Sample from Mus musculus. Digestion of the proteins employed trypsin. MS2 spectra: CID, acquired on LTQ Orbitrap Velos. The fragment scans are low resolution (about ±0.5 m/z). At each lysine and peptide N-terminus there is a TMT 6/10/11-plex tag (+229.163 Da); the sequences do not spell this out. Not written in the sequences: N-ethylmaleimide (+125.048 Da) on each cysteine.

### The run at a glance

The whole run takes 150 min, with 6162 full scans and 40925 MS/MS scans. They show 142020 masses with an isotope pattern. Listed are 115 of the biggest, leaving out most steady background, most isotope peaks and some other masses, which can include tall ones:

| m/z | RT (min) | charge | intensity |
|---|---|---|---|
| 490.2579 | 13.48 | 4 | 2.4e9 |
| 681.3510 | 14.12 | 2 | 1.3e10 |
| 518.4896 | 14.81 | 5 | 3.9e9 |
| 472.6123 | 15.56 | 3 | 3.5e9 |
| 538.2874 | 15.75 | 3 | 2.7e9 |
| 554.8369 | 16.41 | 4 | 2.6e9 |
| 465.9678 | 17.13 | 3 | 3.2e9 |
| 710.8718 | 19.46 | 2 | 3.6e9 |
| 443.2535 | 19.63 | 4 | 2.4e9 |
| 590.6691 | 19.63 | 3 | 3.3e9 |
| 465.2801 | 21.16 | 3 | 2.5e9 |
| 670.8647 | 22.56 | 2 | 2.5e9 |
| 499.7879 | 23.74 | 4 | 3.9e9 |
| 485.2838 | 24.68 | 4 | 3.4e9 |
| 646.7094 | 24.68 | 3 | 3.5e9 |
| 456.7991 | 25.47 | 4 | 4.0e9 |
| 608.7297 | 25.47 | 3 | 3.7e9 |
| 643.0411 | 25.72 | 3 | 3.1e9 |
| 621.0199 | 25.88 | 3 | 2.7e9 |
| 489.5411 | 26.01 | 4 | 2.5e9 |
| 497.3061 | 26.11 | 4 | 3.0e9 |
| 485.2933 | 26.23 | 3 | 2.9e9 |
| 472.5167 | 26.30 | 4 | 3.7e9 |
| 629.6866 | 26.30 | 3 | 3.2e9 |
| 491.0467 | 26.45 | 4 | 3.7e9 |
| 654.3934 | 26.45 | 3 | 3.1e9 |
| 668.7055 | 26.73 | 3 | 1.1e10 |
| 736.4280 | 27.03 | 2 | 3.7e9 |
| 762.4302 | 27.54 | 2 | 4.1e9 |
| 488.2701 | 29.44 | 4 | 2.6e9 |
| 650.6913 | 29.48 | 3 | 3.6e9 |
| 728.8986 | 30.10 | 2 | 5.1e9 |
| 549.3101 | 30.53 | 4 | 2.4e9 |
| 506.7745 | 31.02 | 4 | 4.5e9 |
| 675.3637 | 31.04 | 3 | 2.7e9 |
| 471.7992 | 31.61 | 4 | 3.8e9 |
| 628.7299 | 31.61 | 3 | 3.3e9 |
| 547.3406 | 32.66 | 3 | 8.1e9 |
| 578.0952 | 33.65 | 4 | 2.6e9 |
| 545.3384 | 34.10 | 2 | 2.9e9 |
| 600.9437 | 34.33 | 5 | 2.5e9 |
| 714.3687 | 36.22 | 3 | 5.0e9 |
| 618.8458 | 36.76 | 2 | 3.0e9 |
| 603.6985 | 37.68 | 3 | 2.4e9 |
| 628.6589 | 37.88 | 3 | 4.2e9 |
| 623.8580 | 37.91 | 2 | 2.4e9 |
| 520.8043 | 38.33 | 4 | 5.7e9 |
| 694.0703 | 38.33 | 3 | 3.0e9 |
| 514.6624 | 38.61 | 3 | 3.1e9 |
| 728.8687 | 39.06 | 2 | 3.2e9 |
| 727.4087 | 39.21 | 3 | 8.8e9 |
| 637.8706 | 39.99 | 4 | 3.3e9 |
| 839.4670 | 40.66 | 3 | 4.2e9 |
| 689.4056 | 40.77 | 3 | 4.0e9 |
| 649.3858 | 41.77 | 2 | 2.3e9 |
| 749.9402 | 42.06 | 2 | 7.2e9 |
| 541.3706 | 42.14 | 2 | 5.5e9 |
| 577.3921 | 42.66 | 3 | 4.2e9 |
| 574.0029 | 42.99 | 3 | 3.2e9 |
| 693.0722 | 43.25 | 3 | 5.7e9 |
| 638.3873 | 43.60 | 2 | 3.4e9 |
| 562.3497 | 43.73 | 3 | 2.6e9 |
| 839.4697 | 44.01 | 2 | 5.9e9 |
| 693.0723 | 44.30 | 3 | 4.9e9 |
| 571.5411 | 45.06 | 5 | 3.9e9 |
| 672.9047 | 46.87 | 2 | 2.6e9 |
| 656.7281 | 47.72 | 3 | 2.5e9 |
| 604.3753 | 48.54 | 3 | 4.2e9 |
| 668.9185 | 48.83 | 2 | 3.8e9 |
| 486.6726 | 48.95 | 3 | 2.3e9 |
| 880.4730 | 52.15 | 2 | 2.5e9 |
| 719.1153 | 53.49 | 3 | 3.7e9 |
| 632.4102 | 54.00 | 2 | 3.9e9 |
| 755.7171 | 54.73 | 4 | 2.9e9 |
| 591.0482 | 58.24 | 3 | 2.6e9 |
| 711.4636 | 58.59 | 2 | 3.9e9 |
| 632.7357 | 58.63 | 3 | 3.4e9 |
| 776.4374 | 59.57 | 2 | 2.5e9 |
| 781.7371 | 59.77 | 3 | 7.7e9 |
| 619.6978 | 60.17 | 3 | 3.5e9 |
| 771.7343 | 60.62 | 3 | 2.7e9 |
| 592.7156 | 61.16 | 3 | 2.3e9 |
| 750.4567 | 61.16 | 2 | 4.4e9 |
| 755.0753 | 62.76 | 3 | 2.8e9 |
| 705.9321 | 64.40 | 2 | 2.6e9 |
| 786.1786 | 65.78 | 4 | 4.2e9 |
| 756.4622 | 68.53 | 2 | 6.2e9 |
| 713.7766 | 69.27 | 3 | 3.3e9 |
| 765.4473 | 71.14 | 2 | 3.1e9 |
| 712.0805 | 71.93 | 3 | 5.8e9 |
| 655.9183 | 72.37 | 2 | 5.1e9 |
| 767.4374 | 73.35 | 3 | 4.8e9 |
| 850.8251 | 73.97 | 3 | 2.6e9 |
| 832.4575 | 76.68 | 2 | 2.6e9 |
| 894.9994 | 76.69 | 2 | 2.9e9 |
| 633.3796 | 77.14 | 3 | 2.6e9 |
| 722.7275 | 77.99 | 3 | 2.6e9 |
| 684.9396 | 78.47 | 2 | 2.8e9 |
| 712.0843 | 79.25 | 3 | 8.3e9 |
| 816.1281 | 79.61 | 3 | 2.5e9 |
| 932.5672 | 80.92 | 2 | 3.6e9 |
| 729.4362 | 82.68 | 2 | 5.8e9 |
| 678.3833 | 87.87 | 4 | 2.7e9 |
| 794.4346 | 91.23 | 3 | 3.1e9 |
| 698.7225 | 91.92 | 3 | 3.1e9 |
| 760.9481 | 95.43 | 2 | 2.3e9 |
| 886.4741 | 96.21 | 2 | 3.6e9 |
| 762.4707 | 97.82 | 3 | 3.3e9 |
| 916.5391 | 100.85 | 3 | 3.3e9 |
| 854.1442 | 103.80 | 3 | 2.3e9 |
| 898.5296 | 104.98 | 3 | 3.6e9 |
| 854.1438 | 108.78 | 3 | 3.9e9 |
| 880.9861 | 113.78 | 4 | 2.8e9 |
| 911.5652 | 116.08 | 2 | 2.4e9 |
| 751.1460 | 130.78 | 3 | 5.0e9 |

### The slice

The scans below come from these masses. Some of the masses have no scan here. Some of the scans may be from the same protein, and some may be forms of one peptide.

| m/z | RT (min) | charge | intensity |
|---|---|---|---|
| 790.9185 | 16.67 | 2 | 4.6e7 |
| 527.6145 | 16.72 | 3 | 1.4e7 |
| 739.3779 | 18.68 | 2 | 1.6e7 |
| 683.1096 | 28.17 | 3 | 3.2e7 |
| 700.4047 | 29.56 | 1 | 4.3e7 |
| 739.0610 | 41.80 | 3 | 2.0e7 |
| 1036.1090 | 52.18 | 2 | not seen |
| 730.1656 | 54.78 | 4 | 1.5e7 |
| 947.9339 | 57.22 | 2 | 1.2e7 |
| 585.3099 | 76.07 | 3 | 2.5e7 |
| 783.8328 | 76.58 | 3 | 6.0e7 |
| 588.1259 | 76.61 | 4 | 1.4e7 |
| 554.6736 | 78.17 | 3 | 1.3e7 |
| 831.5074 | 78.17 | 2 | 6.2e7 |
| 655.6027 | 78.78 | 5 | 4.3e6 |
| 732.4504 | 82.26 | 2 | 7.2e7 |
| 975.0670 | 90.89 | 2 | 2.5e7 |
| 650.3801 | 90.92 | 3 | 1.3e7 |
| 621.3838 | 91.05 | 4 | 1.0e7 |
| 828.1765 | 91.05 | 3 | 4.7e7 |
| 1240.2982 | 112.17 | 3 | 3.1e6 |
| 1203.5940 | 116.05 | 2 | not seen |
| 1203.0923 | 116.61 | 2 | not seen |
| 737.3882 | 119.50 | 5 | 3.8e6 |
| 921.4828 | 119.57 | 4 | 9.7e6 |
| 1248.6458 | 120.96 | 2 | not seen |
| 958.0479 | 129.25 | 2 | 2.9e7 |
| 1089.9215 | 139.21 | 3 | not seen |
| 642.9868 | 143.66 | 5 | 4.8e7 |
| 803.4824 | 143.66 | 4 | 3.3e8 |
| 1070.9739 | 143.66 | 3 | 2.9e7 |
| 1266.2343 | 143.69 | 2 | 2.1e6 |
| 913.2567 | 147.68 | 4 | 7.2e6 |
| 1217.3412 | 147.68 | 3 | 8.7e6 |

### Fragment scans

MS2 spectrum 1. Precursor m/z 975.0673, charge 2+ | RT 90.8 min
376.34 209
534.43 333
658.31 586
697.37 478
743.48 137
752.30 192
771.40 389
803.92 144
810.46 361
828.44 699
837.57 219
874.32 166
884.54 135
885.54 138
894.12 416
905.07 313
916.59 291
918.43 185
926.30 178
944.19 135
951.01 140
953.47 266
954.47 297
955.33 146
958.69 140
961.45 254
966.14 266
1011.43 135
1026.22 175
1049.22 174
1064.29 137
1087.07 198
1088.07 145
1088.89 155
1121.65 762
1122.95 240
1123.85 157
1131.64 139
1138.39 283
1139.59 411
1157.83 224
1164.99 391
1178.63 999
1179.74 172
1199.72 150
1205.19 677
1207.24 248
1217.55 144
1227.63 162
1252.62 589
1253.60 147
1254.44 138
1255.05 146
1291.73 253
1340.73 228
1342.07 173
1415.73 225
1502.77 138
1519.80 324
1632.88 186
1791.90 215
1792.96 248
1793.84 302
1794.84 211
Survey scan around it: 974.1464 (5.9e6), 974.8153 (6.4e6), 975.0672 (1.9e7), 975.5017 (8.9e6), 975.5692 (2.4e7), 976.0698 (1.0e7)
Proposed peptides:
- SLCLGPTLIYSAK 99%
Fragment annotation: 376.34 y1 | 534.43 y3 | 658.31 b3 | 697.37 y4 | 743.48 a4 | 771.40 b4 | 810.46 y5 | 828.44 b5 | 966.14 parent-H2O++ | 1121.65 y8 | 1139.59 b8 | 1178.63 y9 | 1179.74 y9 M+1 | 1252.62 b9 | 1253.60 b9 M+1 | 1291.73 y10 | 1415.73 b10 | 1502.77 b11 | 1519.80 y11 | 1632.88 y12

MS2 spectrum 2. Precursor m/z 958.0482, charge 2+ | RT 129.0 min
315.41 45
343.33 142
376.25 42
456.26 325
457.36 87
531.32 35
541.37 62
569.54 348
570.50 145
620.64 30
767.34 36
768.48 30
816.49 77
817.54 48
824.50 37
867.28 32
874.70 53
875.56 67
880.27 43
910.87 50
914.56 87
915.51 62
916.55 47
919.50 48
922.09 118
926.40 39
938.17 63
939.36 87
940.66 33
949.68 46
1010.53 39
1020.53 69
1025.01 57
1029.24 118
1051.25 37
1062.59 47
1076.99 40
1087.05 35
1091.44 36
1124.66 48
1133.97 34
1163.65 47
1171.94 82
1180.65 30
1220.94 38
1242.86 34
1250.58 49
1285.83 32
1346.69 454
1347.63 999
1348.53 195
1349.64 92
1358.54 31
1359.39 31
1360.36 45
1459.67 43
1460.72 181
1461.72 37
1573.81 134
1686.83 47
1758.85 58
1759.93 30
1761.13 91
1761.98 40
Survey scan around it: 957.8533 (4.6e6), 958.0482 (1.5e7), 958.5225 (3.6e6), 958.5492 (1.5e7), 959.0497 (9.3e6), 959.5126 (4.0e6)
Proposed peptides:
- LLLPSTFFCYK 99%
Fragment annotation: 315.41 a1 | 343.33 b1 | 376.25 y1 | 456.26 b2 | 457.36 b2 M+1 | 531.32 y5++ | 569.54 b3 | 570.50 b3 M+1 | 767.34 y3 | 914.56 y4 | 915.51 y4 M+1 | 1346.69 y8 | 1459.67 y9

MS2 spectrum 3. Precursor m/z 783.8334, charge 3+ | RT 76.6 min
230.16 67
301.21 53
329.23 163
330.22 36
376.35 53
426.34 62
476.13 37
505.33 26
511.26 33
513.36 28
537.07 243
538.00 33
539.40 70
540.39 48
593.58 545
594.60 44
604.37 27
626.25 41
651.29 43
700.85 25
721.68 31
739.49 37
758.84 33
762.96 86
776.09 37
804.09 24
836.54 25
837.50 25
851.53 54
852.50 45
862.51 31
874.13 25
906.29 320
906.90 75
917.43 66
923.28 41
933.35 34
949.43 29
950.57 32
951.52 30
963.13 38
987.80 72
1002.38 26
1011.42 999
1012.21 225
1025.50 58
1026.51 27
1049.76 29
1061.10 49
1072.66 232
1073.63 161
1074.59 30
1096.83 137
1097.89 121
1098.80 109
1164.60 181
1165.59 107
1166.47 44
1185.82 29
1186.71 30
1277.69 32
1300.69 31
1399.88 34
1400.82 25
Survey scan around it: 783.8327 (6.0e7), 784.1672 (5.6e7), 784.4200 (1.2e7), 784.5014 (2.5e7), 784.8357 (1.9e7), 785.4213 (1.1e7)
Proposed peptides:
- VPLPSAGVVDIPIKEK 99%
Fragment annotation: 301.21 a1 | 329.23 b1 | 376.35 y1 | 426.34 b2 | 505.33 y2 | 537.07 y5++ or y11-H2O+++ | 539.40 b3 | 593.58 y6++ | 851.53 b7 | 862.51 y3 | 906.29 y13++ | 923.28 b14++ | 950.57 b8 | 987.80 b15++ | 1011.42 y15++ | 1049.76 b9 | 1072.66 y5 | 1073.63 y5 M+1 | 1164.60 b10 | 1165.59 b10 M+1 | 1185.82 y6 | 1277.69 b11 | 1399.88 y8 | 1400.82 y8 M+1

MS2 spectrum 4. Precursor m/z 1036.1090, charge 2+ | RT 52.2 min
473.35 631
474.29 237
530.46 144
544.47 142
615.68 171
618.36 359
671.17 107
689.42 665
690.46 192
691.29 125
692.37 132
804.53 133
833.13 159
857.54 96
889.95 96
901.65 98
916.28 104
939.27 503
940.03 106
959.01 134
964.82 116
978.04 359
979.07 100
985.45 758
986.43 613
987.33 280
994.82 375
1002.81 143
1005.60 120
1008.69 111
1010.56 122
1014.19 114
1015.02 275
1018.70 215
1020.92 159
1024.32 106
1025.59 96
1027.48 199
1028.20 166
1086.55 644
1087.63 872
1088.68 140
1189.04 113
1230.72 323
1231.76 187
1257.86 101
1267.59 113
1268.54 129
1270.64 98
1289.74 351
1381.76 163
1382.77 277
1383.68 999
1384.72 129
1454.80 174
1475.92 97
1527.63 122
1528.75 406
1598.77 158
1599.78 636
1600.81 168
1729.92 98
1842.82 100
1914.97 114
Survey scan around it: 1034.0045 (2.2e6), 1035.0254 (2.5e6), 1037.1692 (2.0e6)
Proposed peptides:
- LSSTAPAQPGQLFAPK 99%
Fragment annotation: 473.35 y2 | 474.29 y2 M+1 | 544.47 y3 | 618.36 b4 | 689.42 b5 | 690.46 b5 M+1 | 692.37 y11++ | 804.53 y5 | 857.54 b7 | 985.45 b8 | 1086.55 y8 | 1267.59 b11 | 1382.77 y11 | 1598.77 b14

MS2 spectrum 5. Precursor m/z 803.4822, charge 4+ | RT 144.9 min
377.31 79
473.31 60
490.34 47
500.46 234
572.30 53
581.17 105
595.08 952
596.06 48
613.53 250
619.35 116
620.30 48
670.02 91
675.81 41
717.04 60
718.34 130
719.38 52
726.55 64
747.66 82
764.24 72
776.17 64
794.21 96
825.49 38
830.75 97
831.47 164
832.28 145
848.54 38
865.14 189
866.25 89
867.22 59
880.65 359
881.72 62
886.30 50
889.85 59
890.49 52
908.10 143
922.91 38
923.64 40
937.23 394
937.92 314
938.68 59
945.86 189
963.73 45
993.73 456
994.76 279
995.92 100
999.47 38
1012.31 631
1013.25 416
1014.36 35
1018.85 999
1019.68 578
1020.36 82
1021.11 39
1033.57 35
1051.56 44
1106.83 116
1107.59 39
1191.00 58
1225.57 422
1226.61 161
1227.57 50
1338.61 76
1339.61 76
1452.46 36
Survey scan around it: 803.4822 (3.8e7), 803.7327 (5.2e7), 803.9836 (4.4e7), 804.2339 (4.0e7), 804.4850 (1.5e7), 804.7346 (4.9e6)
Proposed peptides:
- FLEVIKPFCVILPEIQKPER 99%
Fragment annotation: 377.31 b1 | 490.34 b2 | 500.46 y6++ | 595.08 b6++ | 613.53 y8++ | 619.35 b3 | 620.30 b3 M+1 | 670.02 y9++ | 717.04 b8++ | 718.34 b4 | 719.38 b4 M+1 | 726.55 y10++ | 776.17 y11++ | 794.21 y15+++ | 830.75 b9++ | 831.47 b5 | 865.14 y17+++ | 880.65 b10++ | 886.30 y5 | 889.85 y12++ | 908.10 y18+++ | 937.23 b11++ | 937.92 b17+++ | 945.86 y19+++ | 963.73 y13++ | 993.73 b12++ | 999.47 y6 | 1012.31 y14++ | 1106.83 b14++ | 1225.57 y8 | 1226.61 y8 M+1 | 1338.61 y9 | 1339.61 y9 M+1

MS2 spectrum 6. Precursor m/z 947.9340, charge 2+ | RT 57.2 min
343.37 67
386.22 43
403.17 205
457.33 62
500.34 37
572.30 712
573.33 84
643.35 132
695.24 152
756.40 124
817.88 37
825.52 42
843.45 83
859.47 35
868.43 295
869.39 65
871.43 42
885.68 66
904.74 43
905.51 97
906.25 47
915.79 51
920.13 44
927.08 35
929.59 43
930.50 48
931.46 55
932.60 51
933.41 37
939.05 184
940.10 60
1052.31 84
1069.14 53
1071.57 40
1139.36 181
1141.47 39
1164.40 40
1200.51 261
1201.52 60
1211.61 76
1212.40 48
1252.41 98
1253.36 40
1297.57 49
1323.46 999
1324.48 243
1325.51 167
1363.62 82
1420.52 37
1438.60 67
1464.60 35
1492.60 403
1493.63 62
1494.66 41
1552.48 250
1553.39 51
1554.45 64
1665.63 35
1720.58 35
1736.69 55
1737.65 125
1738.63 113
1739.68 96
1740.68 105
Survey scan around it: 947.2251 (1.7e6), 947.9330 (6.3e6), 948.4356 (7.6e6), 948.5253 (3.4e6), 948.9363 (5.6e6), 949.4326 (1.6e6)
Proposed peptides:
- INDALSCEYECR 99%
Fragment annotation: 386.22 y2-NH3 | 403.17 y2 | 457.33 b2 | 572.30 b3 | 573.33 b3 M+1 | 643.35 b4 | 695.24 y4 | 756.40 b5 | 825.52 b6-H2O | 843.45 b6 | 939.05 parent-H2O++ | 1052.31 y6 | 1071.57 b7 | 1139.36 y7 | 1200.51 b8 | 1201.52 b8 M+1 | 1252.41 y8 | 1253.36 y8 M+1 | 1323.46 y9 | 1324.48 y9 M+1 | 1363.62 b9 | 1420.52 y10-H2O | 1438.60 y10 | 1464.60 a10 | 1492.60 b10 | 1493.63 b10 M+1 | 1552.48 y11 | 1553.39 y11 M+1 | 1720.58 b11

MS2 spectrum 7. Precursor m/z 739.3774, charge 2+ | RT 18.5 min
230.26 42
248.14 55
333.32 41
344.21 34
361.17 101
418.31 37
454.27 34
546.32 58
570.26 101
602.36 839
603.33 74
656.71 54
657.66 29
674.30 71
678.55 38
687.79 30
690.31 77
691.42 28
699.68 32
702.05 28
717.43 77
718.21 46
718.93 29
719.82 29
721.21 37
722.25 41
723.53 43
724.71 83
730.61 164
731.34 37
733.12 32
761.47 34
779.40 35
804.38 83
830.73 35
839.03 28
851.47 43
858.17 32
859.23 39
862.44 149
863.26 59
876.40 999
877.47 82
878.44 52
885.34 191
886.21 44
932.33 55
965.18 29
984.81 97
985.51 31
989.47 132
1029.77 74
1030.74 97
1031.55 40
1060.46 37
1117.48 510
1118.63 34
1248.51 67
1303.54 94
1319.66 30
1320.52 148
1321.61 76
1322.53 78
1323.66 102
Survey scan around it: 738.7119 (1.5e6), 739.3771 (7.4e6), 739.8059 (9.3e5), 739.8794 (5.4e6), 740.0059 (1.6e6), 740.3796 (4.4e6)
Proposed peptides:
- MGQQSDIQWR 99%
Fragment annotation: 333.32 a1 | 344.21 y2-NH3 | 361.17 y2 or b1 | 418.31 b2 | 546.32 b3 | 602.36 y4 | 603.33 y4 M+1 | 674.30 b4 | 717.43 y5 | 730.61 parent-H2O++ | 761.47 b5 | 804.38 y6 | 876.40 b6 | 877.47 b6 M+1 | 989.47 b7 | 1060.46 y8 | 1117.48 y9 | 1118.63 y9 M+1 | 1303.54 b9

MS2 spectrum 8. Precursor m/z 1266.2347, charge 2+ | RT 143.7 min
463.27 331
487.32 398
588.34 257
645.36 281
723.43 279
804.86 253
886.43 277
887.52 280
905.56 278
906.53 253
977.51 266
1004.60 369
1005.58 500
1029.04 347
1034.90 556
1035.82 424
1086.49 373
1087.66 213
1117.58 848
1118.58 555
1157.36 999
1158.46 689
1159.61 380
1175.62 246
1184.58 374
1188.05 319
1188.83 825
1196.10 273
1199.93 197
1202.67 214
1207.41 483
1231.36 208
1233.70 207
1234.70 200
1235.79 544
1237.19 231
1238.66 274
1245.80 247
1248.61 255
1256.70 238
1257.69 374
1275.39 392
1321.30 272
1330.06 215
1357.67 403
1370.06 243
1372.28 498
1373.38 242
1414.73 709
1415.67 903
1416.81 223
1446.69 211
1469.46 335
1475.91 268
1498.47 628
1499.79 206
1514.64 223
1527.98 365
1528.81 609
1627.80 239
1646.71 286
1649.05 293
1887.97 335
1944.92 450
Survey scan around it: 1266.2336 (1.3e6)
Proposed peptides:
- TGVTGPYVLGTGLSLYFLSK 99%
Fragment annotation: 463.27 y2 | 487.32 b3 | 588.34 b4 | 645.36 b5 | 723.43 y4 | 886.43 y5 | 887.52 b7-H2O | 905.56 b7 | 1004.60 b8 | 1086.49 y7 | 1087.66 y7 M+1 | 1117.58 b9 | 1118.58 b9 M+1 | 1199.93 y8 | 1238.66 y9-H2O | 1256.70 y9 | 1357.67 y10 | 1414.73 y11 | 1514.64 b14-H2O | 1527.98 y12 | 1627.80 b15-H2O

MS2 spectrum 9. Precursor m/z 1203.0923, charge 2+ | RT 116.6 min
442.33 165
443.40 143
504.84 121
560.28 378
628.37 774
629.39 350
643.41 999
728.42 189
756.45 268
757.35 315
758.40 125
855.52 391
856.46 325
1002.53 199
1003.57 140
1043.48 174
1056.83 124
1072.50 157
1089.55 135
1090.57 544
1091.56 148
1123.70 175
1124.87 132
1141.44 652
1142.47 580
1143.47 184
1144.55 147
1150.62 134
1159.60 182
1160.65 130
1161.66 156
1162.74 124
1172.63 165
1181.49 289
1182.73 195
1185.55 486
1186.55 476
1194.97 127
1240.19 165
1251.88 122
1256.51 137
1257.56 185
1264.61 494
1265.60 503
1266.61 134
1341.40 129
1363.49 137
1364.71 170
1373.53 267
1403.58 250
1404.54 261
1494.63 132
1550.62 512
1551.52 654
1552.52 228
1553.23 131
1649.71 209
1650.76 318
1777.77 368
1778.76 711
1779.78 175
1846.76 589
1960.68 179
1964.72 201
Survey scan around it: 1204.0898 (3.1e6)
Proposed peptides:
- DTNPVVFFDVCADGEPLGR 99%
Fragment annotation: 442.33 y4 | 560.28 b3 | 628.37 y6 | 629.39 y6 M+1 | 728.42 a5 | 756.45 b5 | 855.52 b6 | 1002.53 b7 | 1003.57 b7 M+1 | 1141.44 y10 | 1142.47 y10 M+1 | 1256.51 y11 | 1264.61 b9 | 1363.49 b10 | 1403.58 y12 | 1404.54 y12 M+1 | 1550.62 y13 | 1649.71 y14 | 1777.77 b13

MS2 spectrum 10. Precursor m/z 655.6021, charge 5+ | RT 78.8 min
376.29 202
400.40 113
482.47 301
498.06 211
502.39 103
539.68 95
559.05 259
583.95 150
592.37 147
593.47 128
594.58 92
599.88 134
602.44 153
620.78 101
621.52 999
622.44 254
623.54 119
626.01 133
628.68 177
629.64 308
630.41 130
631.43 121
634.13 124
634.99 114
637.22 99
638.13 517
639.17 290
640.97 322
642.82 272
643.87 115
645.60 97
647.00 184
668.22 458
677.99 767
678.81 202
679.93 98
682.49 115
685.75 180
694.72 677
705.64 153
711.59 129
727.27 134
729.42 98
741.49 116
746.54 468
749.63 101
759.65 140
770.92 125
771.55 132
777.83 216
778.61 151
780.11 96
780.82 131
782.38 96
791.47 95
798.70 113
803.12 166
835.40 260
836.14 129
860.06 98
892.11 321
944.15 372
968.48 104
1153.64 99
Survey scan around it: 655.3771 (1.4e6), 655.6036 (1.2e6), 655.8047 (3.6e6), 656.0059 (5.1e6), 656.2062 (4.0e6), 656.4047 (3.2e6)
Proposed peptides:
- KLVGFISAIPANIHIYDTEKK 99%
Fragment annotation: 376.29 y1 | 400.40 b3++ | 482.47 y4++ | 502.39 b5++ | 559.05 b6++ | 602.44 b7++ | 621.52 y6++ | 638.13 b8++ | 640.97 b14+++ | 677.99 y7++ | 682.49 b2-H2O | 694.72 b9++ | 746.54 y8++ | 803.12 y9++ | 860.06 y10++ | 892.11 b13++ | 944.15 y12++

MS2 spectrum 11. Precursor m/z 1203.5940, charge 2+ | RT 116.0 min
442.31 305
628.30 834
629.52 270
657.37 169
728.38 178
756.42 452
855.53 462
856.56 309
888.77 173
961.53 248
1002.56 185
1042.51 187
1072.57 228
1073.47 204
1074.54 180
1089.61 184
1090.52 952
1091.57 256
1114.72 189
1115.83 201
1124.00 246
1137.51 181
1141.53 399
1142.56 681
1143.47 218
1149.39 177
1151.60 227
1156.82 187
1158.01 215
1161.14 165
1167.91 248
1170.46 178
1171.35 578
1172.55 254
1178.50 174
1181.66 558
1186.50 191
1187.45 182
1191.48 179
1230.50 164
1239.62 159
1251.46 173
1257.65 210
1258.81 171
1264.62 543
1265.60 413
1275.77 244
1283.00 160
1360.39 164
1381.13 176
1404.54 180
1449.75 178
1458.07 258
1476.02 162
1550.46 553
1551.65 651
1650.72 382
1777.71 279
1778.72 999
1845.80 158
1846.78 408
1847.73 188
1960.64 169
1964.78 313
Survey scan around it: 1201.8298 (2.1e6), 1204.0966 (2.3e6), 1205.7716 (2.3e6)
Proposed peptides:
- DTNPVVFFDVCADGEPLGR as its M+1 isotope 99%
Fragment annotation: 442.31 y4 | 628.30 y6 | 657.37 b4 | 728.38 a5 | 756.42 b5 | 855.53 b6 | 856.56 b6 M+1 | 1002.56 b7 | 1042.51 y9 | 1141.53 y10 | 1264.62 b9 | 1265.60 b9 M+1 | 1777.71 b13 | 1845.80 y16

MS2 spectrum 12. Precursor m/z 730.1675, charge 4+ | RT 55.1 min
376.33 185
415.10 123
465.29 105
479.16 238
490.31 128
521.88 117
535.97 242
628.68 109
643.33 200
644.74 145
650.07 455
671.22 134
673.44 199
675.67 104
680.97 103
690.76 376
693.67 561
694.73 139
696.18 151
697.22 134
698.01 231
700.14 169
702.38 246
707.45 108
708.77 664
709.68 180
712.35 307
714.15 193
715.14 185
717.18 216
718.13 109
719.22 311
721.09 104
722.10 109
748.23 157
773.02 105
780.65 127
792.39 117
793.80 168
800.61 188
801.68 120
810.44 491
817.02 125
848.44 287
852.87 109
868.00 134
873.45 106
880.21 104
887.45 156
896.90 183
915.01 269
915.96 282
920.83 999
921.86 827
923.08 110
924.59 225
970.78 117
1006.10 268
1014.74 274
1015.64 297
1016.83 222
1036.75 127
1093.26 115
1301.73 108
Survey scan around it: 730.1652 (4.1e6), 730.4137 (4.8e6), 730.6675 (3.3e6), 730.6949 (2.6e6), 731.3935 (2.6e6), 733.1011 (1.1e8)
Proposed peptides:
- LKEQLLDCKGEDGWNK 98%
Fragment annotation: 376.33 y1 | 490.31 y2 | 535.97 b5++ | 650.07 b7++ | 690.76 b11+++ | 810.44 y9++ | 848.44 y5 | 868.00 y10++ | 924.59 y11++ | 1093.26 b12++

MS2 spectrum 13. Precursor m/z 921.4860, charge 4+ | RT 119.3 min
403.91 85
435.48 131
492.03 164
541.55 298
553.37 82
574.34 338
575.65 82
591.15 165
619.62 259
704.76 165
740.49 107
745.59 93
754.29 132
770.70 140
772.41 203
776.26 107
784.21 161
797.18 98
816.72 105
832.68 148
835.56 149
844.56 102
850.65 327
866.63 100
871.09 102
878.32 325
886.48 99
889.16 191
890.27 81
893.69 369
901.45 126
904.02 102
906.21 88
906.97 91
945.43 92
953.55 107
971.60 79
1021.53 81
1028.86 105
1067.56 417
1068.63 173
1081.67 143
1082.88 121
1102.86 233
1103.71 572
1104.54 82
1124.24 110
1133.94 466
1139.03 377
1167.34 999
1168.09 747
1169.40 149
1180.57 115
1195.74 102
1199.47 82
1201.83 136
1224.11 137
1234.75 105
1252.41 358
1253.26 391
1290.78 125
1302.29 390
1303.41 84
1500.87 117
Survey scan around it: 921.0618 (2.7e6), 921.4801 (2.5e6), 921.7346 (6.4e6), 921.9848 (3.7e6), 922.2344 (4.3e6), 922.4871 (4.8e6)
Proposed peptides:
- SGTVPTPLVVGLGAACELAQQEMEYDHKR 99%
Fragment annotation: 574.34 b4 | 772.41 b6 | 784.21 y4 | 832.68 y11++ | 953.55 y13++ | 971.60 y23+++ | 1067.56 y14++ | 1081.67 b9 | 1102.86 y15++ | 1139.03 y16++ | 1167.34 y17++ | 1180.57 b10 | 1252.41 y19++

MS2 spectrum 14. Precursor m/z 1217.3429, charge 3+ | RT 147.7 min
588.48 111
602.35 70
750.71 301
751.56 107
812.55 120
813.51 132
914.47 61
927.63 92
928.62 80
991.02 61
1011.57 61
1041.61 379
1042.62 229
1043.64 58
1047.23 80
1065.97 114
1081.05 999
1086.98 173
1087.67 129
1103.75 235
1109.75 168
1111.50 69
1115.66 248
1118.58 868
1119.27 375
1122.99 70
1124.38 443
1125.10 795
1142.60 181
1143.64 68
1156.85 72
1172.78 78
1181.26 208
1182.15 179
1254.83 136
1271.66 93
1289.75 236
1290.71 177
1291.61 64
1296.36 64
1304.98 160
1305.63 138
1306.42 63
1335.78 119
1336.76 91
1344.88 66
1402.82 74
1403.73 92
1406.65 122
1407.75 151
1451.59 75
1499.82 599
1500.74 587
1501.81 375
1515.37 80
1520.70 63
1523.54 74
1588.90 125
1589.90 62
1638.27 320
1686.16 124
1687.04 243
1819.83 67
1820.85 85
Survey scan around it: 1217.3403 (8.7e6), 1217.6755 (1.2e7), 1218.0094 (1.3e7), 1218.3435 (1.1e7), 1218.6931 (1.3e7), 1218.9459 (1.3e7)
Proposed peptides:
- DGSIPLPAEILAGGCAGGSQVIFTNPLEIVK 90%
Fragment annotation: 588.48 y3 | 602.35 b4 | 812.55 b6 or y5-H2O | 813.51 y5-NH3 | 927.63 y6 | 1041.61 y7 | 1042.62 y7 M+1 | 1065.97 y17++ or b20-H2O++ | 1109.75 b9 | 1115.66 b21-H2O++ | 1122.99 y19++ | 1124.38 b21++ | 1142.60 y8 | 1143.64 y8 M+1 | 1181.26 b22++ | 1254.83 b23++ | 1271.66 y22++ or y9-H2O | 1289.75 y9 | 1290.71 y9 M+1 | 1296.36 b24-H2O++ | 1304.98 b24++ | 1335.78 b11 or y23++ | 1402.82 y10 | 1406.65 b12 | 1520.70 b14 | 1638.27 b30++ | 1819.83 b16 | 1820.85 b16 M+1

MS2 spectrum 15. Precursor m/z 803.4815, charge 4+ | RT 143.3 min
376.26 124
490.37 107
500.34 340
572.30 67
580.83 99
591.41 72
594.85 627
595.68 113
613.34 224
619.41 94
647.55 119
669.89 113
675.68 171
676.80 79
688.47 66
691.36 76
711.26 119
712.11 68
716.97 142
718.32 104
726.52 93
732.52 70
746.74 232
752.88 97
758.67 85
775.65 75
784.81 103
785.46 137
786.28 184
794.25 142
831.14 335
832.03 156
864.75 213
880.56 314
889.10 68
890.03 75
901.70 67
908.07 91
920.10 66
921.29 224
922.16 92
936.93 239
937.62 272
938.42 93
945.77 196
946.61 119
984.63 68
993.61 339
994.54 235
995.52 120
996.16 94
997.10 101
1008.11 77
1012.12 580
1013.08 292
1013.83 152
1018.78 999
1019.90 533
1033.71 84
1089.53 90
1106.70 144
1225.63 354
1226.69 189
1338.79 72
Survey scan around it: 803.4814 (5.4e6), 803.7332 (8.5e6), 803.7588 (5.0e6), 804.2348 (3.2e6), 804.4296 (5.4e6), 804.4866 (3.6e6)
The same precursor as scan 5, but 2 min earlier. Shared peaks include scan 5's y9, y9++, y10++, y12++, y14++, y15+++, y18+++ and y19+++.
Proposed peptides:
- FLEVIKPFCVILPEIQKPER 99%
Fragment annotation: 490.37 b2 | 500.34 y6++ | 591.41 a3 | 594.85 b6++ | 613.34 y8++ | 619.41 b3 | 669.89 y9++ | 716.97 b8++ | 718.32 b4 | 726.52 y10++ | 758.67 y4 | 794.25 y15+++ | 831.14 b9++ | 880.56 b10++ | 890.03 y12++ | 908.07 y18+++ | 936.93 b11++ | 945.77 y19+++ | 984.63 b12-H2O++ | 993.61 b12++ | 1012.12 y14++ | 1106.70 b14++ | 1225.63 y8 | 1226.69 y8 M+1 | 1338.79 y9

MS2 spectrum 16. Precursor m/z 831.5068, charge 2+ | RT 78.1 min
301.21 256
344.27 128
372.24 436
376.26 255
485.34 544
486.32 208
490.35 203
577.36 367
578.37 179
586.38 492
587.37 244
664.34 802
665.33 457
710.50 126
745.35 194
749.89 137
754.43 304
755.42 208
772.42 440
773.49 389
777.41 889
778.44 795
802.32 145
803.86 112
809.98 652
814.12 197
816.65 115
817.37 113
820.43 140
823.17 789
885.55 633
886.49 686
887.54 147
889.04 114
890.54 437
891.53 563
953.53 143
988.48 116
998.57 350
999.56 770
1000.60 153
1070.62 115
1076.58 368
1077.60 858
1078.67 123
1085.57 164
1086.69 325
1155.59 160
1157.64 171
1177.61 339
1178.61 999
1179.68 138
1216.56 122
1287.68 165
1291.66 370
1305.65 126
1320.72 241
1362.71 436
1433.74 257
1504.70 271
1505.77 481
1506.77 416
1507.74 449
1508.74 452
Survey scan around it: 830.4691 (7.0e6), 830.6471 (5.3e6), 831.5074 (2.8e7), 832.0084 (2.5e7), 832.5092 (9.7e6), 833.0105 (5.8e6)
Proposed peptides:
- AALTWILSSNK 99%
Fragment annotation: 301.21 b1 | 344.27 a2 | 372.24 b2 | 376.26 y1 | 485.34 b3 | 486.32 b3 M+1 | 490.35 y2 | 577.36 y3 | 578.37 y3 M+1 | 586.38 b4 | 587.37 b4 M+1 | 664.34 y4 | 665.33 y4 M+1 | 754.43 b5-H2O | 772.42 b5 | 777.41 y5 | 885.55 b6 | 890.54 y6 | 998.57 b7 | 1076.58 y7 | 1085.57 b8 | 1177.61 y8

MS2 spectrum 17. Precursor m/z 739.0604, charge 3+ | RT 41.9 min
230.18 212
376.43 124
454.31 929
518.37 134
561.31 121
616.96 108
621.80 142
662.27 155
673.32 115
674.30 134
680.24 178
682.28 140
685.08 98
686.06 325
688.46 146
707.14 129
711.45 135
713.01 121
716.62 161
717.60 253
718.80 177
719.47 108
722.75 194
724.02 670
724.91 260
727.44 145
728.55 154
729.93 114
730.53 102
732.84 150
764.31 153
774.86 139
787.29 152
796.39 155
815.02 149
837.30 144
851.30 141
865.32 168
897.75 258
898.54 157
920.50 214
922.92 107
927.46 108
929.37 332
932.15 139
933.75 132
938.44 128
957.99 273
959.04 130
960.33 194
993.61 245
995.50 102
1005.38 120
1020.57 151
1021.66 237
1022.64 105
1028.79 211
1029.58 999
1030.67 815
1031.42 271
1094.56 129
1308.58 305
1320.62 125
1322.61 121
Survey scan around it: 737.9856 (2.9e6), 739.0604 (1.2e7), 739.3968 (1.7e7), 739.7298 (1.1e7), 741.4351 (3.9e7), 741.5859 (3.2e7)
Proposed peptides:
- AGQTTYSGVVDCFRK 99%
Fragment annotation: 376.43 y1 | 454.31 y4++ | 561.31 y6++ | 688.46 b5 | 764.31 y10++ | 815.02 y11++ | 851.30 b6 | 865.32 y12++ | 929.37 y13++ | 938.44 b7 | 957.99 y14++ | 995.50 b8 | 1094.56 b9 | 1308.58 b11

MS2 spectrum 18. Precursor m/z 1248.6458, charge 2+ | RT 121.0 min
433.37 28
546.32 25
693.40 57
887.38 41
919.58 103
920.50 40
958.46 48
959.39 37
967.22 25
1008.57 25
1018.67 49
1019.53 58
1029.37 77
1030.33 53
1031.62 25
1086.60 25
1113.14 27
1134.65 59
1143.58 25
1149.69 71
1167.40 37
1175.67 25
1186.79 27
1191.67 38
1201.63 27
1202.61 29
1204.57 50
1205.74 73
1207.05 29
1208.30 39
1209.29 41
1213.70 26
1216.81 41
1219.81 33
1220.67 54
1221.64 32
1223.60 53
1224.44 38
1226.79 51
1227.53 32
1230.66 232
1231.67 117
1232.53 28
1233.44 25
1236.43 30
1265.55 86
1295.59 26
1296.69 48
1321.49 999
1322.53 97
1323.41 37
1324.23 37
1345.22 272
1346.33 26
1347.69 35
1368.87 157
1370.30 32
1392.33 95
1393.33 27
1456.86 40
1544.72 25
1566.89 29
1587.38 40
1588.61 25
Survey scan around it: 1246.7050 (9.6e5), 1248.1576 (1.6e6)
Proposed peptides:
- ANCIDSTASAEAVFASEVK 60%
Fragment annotation: 958.46 b6 | 1008.57 y7 | 1031.62 a7 | 1191.67 y9-NH3

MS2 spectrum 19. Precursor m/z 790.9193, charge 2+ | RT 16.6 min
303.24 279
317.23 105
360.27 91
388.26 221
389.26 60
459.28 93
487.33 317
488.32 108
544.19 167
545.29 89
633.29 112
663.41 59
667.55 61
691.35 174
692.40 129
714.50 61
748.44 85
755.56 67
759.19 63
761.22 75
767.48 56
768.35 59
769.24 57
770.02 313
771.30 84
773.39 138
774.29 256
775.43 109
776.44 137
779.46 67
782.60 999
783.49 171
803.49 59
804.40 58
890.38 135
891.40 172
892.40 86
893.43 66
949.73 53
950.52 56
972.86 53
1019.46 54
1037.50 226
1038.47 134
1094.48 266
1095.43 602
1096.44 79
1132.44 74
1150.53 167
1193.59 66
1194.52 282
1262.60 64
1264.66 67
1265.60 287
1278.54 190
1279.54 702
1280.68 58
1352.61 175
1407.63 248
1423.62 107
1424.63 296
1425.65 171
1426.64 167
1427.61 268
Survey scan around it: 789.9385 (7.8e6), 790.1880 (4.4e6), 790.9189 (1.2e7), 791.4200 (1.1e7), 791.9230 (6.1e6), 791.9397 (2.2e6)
Proposed peptides:
- SAVGFSNGSLEQR 99%
Fragment annotation: 303.24 y2 | 317.23 b1 | 360.27 a2 | 388.26 b2 | 389.26 b2 M+1 | 459.28 a3 | 487.33 b3 | 488.32 b3 M+1 | 544.19 b4 | 545.29 y4 | 633.29 y12++ | 663.41 a5 | 691.35 b5 | 803.49 y7 | 890.38 y8 | 1037.50 y9 | 1038.47 y9 M+1 | 1094.48 y10 | 1132.44 b10-NH3 | 1193.59 y11 | 1264.66 y12 | 1278.54 b11

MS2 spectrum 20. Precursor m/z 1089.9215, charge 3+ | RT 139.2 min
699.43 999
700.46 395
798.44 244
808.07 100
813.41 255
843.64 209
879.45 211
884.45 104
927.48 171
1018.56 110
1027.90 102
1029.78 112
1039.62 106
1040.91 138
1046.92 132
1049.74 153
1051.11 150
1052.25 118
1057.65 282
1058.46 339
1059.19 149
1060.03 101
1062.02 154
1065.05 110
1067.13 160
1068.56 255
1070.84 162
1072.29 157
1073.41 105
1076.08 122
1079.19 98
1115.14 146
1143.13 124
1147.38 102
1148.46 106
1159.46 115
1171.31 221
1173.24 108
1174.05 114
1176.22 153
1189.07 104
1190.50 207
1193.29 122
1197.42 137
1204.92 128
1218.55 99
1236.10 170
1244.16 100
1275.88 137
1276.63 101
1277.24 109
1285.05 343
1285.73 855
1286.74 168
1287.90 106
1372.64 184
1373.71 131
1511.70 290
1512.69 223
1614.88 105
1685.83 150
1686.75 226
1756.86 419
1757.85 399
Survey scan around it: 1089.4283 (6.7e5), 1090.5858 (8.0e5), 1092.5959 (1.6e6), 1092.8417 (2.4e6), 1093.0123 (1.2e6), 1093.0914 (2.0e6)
Proposed peptides:
- GILEINETSSVLEAAPDQMIEVPNSIIR 90%
Fragment annotation: 699.43 y6 | 700.46 y6 M+1 | 798.44 y7 | 843.64 b14++ | 879.45 b15++ | 927.48 y8 | 1171.31 b20++ | 1236.10 b21++ | 1285.05 b22++ | 1372.64 b11 | 1373.71 b11 M+1 | 1511.70 y13 | 1512.69 y13 M+1 | 1614.88 b13 | 1685.83 b14 | 1756.86 b15 | 1757.85 b15 M+1

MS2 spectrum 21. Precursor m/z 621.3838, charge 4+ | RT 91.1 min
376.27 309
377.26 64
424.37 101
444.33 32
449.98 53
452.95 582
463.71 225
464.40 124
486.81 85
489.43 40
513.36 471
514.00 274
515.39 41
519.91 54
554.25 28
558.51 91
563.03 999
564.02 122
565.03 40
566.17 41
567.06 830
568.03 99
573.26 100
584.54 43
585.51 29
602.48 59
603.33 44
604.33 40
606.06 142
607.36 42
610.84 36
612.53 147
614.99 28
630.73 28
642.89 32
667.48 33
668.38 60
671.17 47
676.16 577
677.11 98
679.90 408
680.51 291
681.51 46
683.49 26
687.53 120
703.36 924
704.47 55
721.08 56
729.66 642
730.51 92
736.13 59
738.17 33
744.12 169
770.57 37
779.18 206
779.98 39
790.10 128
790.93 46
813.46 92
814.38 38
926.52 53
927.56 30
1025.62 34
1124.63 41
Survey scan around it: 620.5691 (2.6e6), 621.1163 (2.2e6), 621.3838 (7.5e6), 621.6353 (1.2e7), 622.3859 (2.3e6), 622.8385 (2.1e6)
Proposed peptides:
- TLASPNIVVILCGNKK 99%
Fragment annotation: 376.27 y1 | 377.26 y1 M+1 | 424.37 y3++ | 444.33 b2 | 452.95 y4++ | 486.81 y8+++ | 513.36 b8++ | 515.39 b3 | 563.03 b9++ | 567.06 y5++ | 602.48 b4 | 676.16 b11++ | 679.90 y7++ | 729.66 y8++ | 779.18 y9++ | 790.10 b12++ | 813.46 b6 | 814.38 b6 M+1 | 926.52 b7 | 927.56 b7 M+1 | 1025.62 b8 | 1124.63 b9

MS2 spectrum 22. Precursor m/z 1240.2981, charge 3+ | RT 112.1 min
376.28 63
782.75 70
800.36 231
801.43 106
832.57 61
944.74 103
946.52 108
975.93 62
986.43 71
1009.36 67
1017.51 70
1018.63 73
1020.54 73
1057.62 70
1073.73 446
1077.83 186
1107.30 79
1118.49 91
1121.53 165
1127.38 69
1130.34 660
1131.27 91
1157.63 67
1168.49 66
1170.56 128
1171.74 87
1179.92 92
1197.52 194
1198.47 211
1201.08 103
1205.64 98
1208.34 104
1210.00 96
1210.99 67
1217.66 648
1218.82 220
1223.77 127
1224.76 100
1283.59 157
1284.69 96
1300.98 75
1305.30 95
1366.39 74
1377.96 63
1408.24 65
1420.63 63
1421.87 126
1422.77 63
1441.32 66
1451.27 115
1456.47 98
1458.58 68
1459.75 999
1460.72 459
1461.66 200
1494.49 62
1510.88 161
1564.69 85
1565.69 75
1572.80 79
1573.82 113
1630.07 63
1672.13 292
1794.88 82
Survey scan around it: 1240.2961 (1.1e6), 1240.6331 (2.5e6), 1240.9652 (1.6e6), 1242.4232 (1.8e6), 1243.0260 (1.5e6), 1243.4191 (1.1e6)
Proposed peptides:
- ETPQDWALLHSGPPEEELPLMTANCLDK as its M+1 isotope 99%
Fragment annotation: 376.28 y1 | 800.36 b5 | 801.43 b5 M+1 | 832.57 y4 | 944.74 b15++ | 946.52 y5 | 986.43 b6 | 1017.51 y6 | 1057.62 b7 | 1073.73 b17++ | 1077.83 y16++ | 1118.49 y7 | 1121.53 b18-NH3++ or b18-H2O++ | 1130.34 b18++ | 1170.56 b8 | 1171.74 b8 M+1 | 1217.66 y19++ | 1283.59 b9 | 1284.69 b9 M+1 | 1420.63 b10 | 1459.75 y10 | 1460.72 y10 M+1 | 1564.69 b12 | 1565.69 b12 M+1 | 1572.80 y11 | 1630.07 y26++ | 1672.13 b27++ or y27-NH3++

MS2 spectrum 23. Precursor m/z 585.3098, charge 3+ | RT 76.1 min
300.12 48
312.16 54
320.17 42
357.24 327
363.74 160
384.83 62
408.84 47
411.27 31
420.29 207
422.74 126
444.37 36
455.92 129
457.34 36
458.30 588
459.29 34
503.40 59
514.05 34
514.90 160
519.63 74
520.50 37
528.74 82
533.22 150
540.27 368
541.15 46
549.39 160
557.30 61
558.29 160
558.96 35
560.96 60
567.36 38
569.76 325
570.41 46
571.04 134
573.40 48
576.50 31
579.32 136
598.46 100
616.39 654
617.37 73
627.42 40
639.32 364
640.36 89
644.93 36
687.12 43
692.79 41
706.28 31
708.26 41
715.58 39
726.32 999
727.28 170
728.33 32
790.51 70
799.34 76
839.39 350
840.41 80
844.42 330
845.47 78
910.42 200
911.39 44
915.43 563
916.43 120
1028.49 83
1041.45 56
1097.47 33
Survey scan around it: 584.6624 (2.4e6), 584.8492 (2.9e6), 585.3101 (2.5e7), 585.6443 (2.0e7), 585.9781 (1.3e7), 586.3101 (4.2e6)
Proposed peptides:
- WSLPMALSVCHR 99%
Fragment annotation: 312.16 y2 | 320.17 y4++ | 357.24 b4++ | 363.74 y5++ | 420.29 y6++ | 422.74 b5++ | 455.92 y7++ | 458.30 b6++ | 503.40 b2 | 514.90 b7++ | 540.27 y3 | 541.15 y3 M+1 | 549.39 b8-H2O++ | 558.29 b8++ | 569.76 y9++ | 579.32 parent-H2O+++ | 616.39 b3 | 639.32 y4 | 640.36 y4 M+1 | 726.32 y5 | 727.28 y5 M+1 | 790.51 b11++ | 839.39 y6 | 840.41 y6 M+1 | 844.42 b5 | 845.47 b5 M+1 | 910.42 y7 | 911.39 y7 M+1 | 915.43 b6 | 916.43 b6 M+1 | 1028.49 b7 | 1041.45 y8

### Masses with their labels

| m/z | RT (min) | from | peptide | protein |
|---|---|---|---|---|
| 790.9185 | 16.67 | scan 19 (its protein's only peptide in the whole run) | SAVGFSNGSLEQR | Gprc5b (rests on one peptide) |
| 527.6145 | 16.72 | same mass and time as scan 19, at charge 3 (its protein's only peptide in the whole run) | SAVGFSNGSLEQR | Gprc5b (rests on one peptide) |
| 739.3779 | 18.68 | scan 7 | MGQQSDIQWR | Ranbp2 |
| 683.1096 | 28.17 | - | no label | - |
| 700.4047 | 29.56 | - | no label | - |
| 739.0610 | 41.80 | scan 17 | AGQTTYSGVVDCFRK | Slc25a12 |
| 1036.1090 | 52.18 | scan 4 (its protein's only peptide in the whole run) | LSSTAPAQPGQLFAPK | Sbf1 (rests on one peptide) |
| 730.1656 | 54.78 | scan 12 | LKEQLLDCKGEDGWNK | Ranbp2 |
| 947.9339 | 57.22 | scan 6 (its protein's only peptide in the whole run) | INDALSCEYECR | Fam98b (rests on one peptide) |
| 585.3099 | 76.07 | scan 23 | WSLPMALSVCHR | Sdhc |
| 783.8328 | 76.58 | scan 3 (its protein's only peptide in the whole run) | VPLPSAGVVDIPIKEK | Rpusd4 (rests on one peptide) |
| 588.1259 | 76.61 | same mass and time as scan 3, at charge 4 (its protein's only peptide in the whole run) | VPLPSAGVVDIPIKEK | Rpusd4 (rests on one peptide) |
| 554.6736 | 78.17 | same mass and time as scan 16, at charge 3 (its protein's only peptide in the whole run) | AALTWILSSNK | Lemd2 (rests on one peptide) |
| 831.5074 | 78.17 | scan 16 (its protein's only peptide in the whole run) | AALTWILSSNK | Lemd2 (rests on one peptide) |
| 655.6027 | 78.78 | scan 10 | KLVGFISAIPANIHIYDTEKK | Nmt1 |
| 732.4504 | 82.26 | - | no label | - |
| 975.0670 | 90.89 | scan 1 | SLCLGPTLIYSAK | Sdhc |
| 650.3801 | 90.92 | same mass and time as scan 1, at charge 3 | SLCLGPTLIYSAK | Sdhc |
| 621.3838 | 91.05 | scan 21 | TLASPNIVVILCGNKK | Rab4b |
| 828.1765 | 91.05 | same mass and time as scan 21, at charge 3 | TLASPNIVVILCGNKK | Rab4b |
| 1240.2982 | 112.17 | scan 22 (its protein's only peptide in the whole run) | ETPQDWALLHSGPPEEELPLMTANCLDK as its M+1 isotope | Tut1 (rests on one peptide) |
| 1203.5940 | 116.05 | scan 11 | DTNPVVFFDVCADGEPLGR as its M+1 isotope | Ranbp2 |
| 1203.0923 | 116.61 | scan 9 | DTNPVVFFDVCADGEPLGR | Ranbp2 |
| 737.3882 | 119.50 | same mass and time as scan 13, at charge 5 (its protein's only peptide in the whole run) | SGTVPTPLVVGLGAACELAQQEMEYDHKR | Nfs1 (rests on one peptide) |
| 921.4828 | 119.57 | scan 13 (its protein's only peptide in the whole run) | SGTVPTPLVVGLGAACELAQQEMEYDHKR | Nfs1 (rests on one peptide) |
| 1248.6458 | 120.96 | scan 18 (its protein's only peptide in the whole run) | ANCIDSTASAEAVFASEVK (uncertain) | Fbl, if the peptide is right (rests on one peptide) |
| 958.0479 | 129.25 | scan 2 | LLLPSTFFCYK | Ranbp2 |
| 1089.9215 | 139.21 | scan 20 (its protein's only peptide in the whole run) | GILEINETSSVLEAAPDQMIEVPNSIIR | Ifi204 (rests on one peptide) |
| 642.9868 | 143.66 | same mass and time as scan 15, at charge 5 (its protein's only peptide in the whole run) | FLEVIKPFCVILPEIQKPER | Sec61a1 (rests on one peptide) |
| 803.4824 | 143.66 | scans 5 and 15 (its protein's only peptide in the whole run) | FLEVIKPFCVILPEIQKPER | Sec61a1 (rests on one peptide) |
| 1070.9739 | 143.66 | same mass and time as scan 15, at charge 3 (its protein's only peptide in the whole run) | FLEVIKPFCVILPEIQKPER | Sec61a1 (rests on one peptide) |
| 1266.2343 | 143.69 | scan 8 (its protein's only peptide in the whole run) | TGVTGPYVLGTGLSLYFLSK | Atp5pb (rests on one peptide) |
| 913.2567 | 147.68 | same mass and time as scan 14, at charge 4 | DGSIPLPAEILAGGCAGGSQVIFTNPLEIVK | Slc25a12 |
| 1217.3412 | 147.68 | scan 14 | DGSIPLPAEILAGGCAGGSQVIFTNPLEIVK | Slc25a12 |

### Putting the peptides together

- Scans 1 and 23: 2 peptides of Succinate dehydrogenase cytochrome b560 subunit, mitochondrial (Sdhc, Q9CZB0). These scans cover residues 61-72 and 105-117 of its 169 residues.
- Scans 2, 7, 9, 11 and 12: 4 peptides of E3 SUMO-protein ligase RanBP2 (Ranbp2, Q9ERU9). These scans cover residues 134-149, 301-310, 2488-2498 and 2890-2908 of its 3053 residues.
- Scans 14 and 17: 2 peptides of Electrogenic aspartate/glutamate antiporter SLC25A12, mitochondrial (Slc25a12, Q8BH59). These scans cover residues 421-451 and 552-566 of its 677 residues.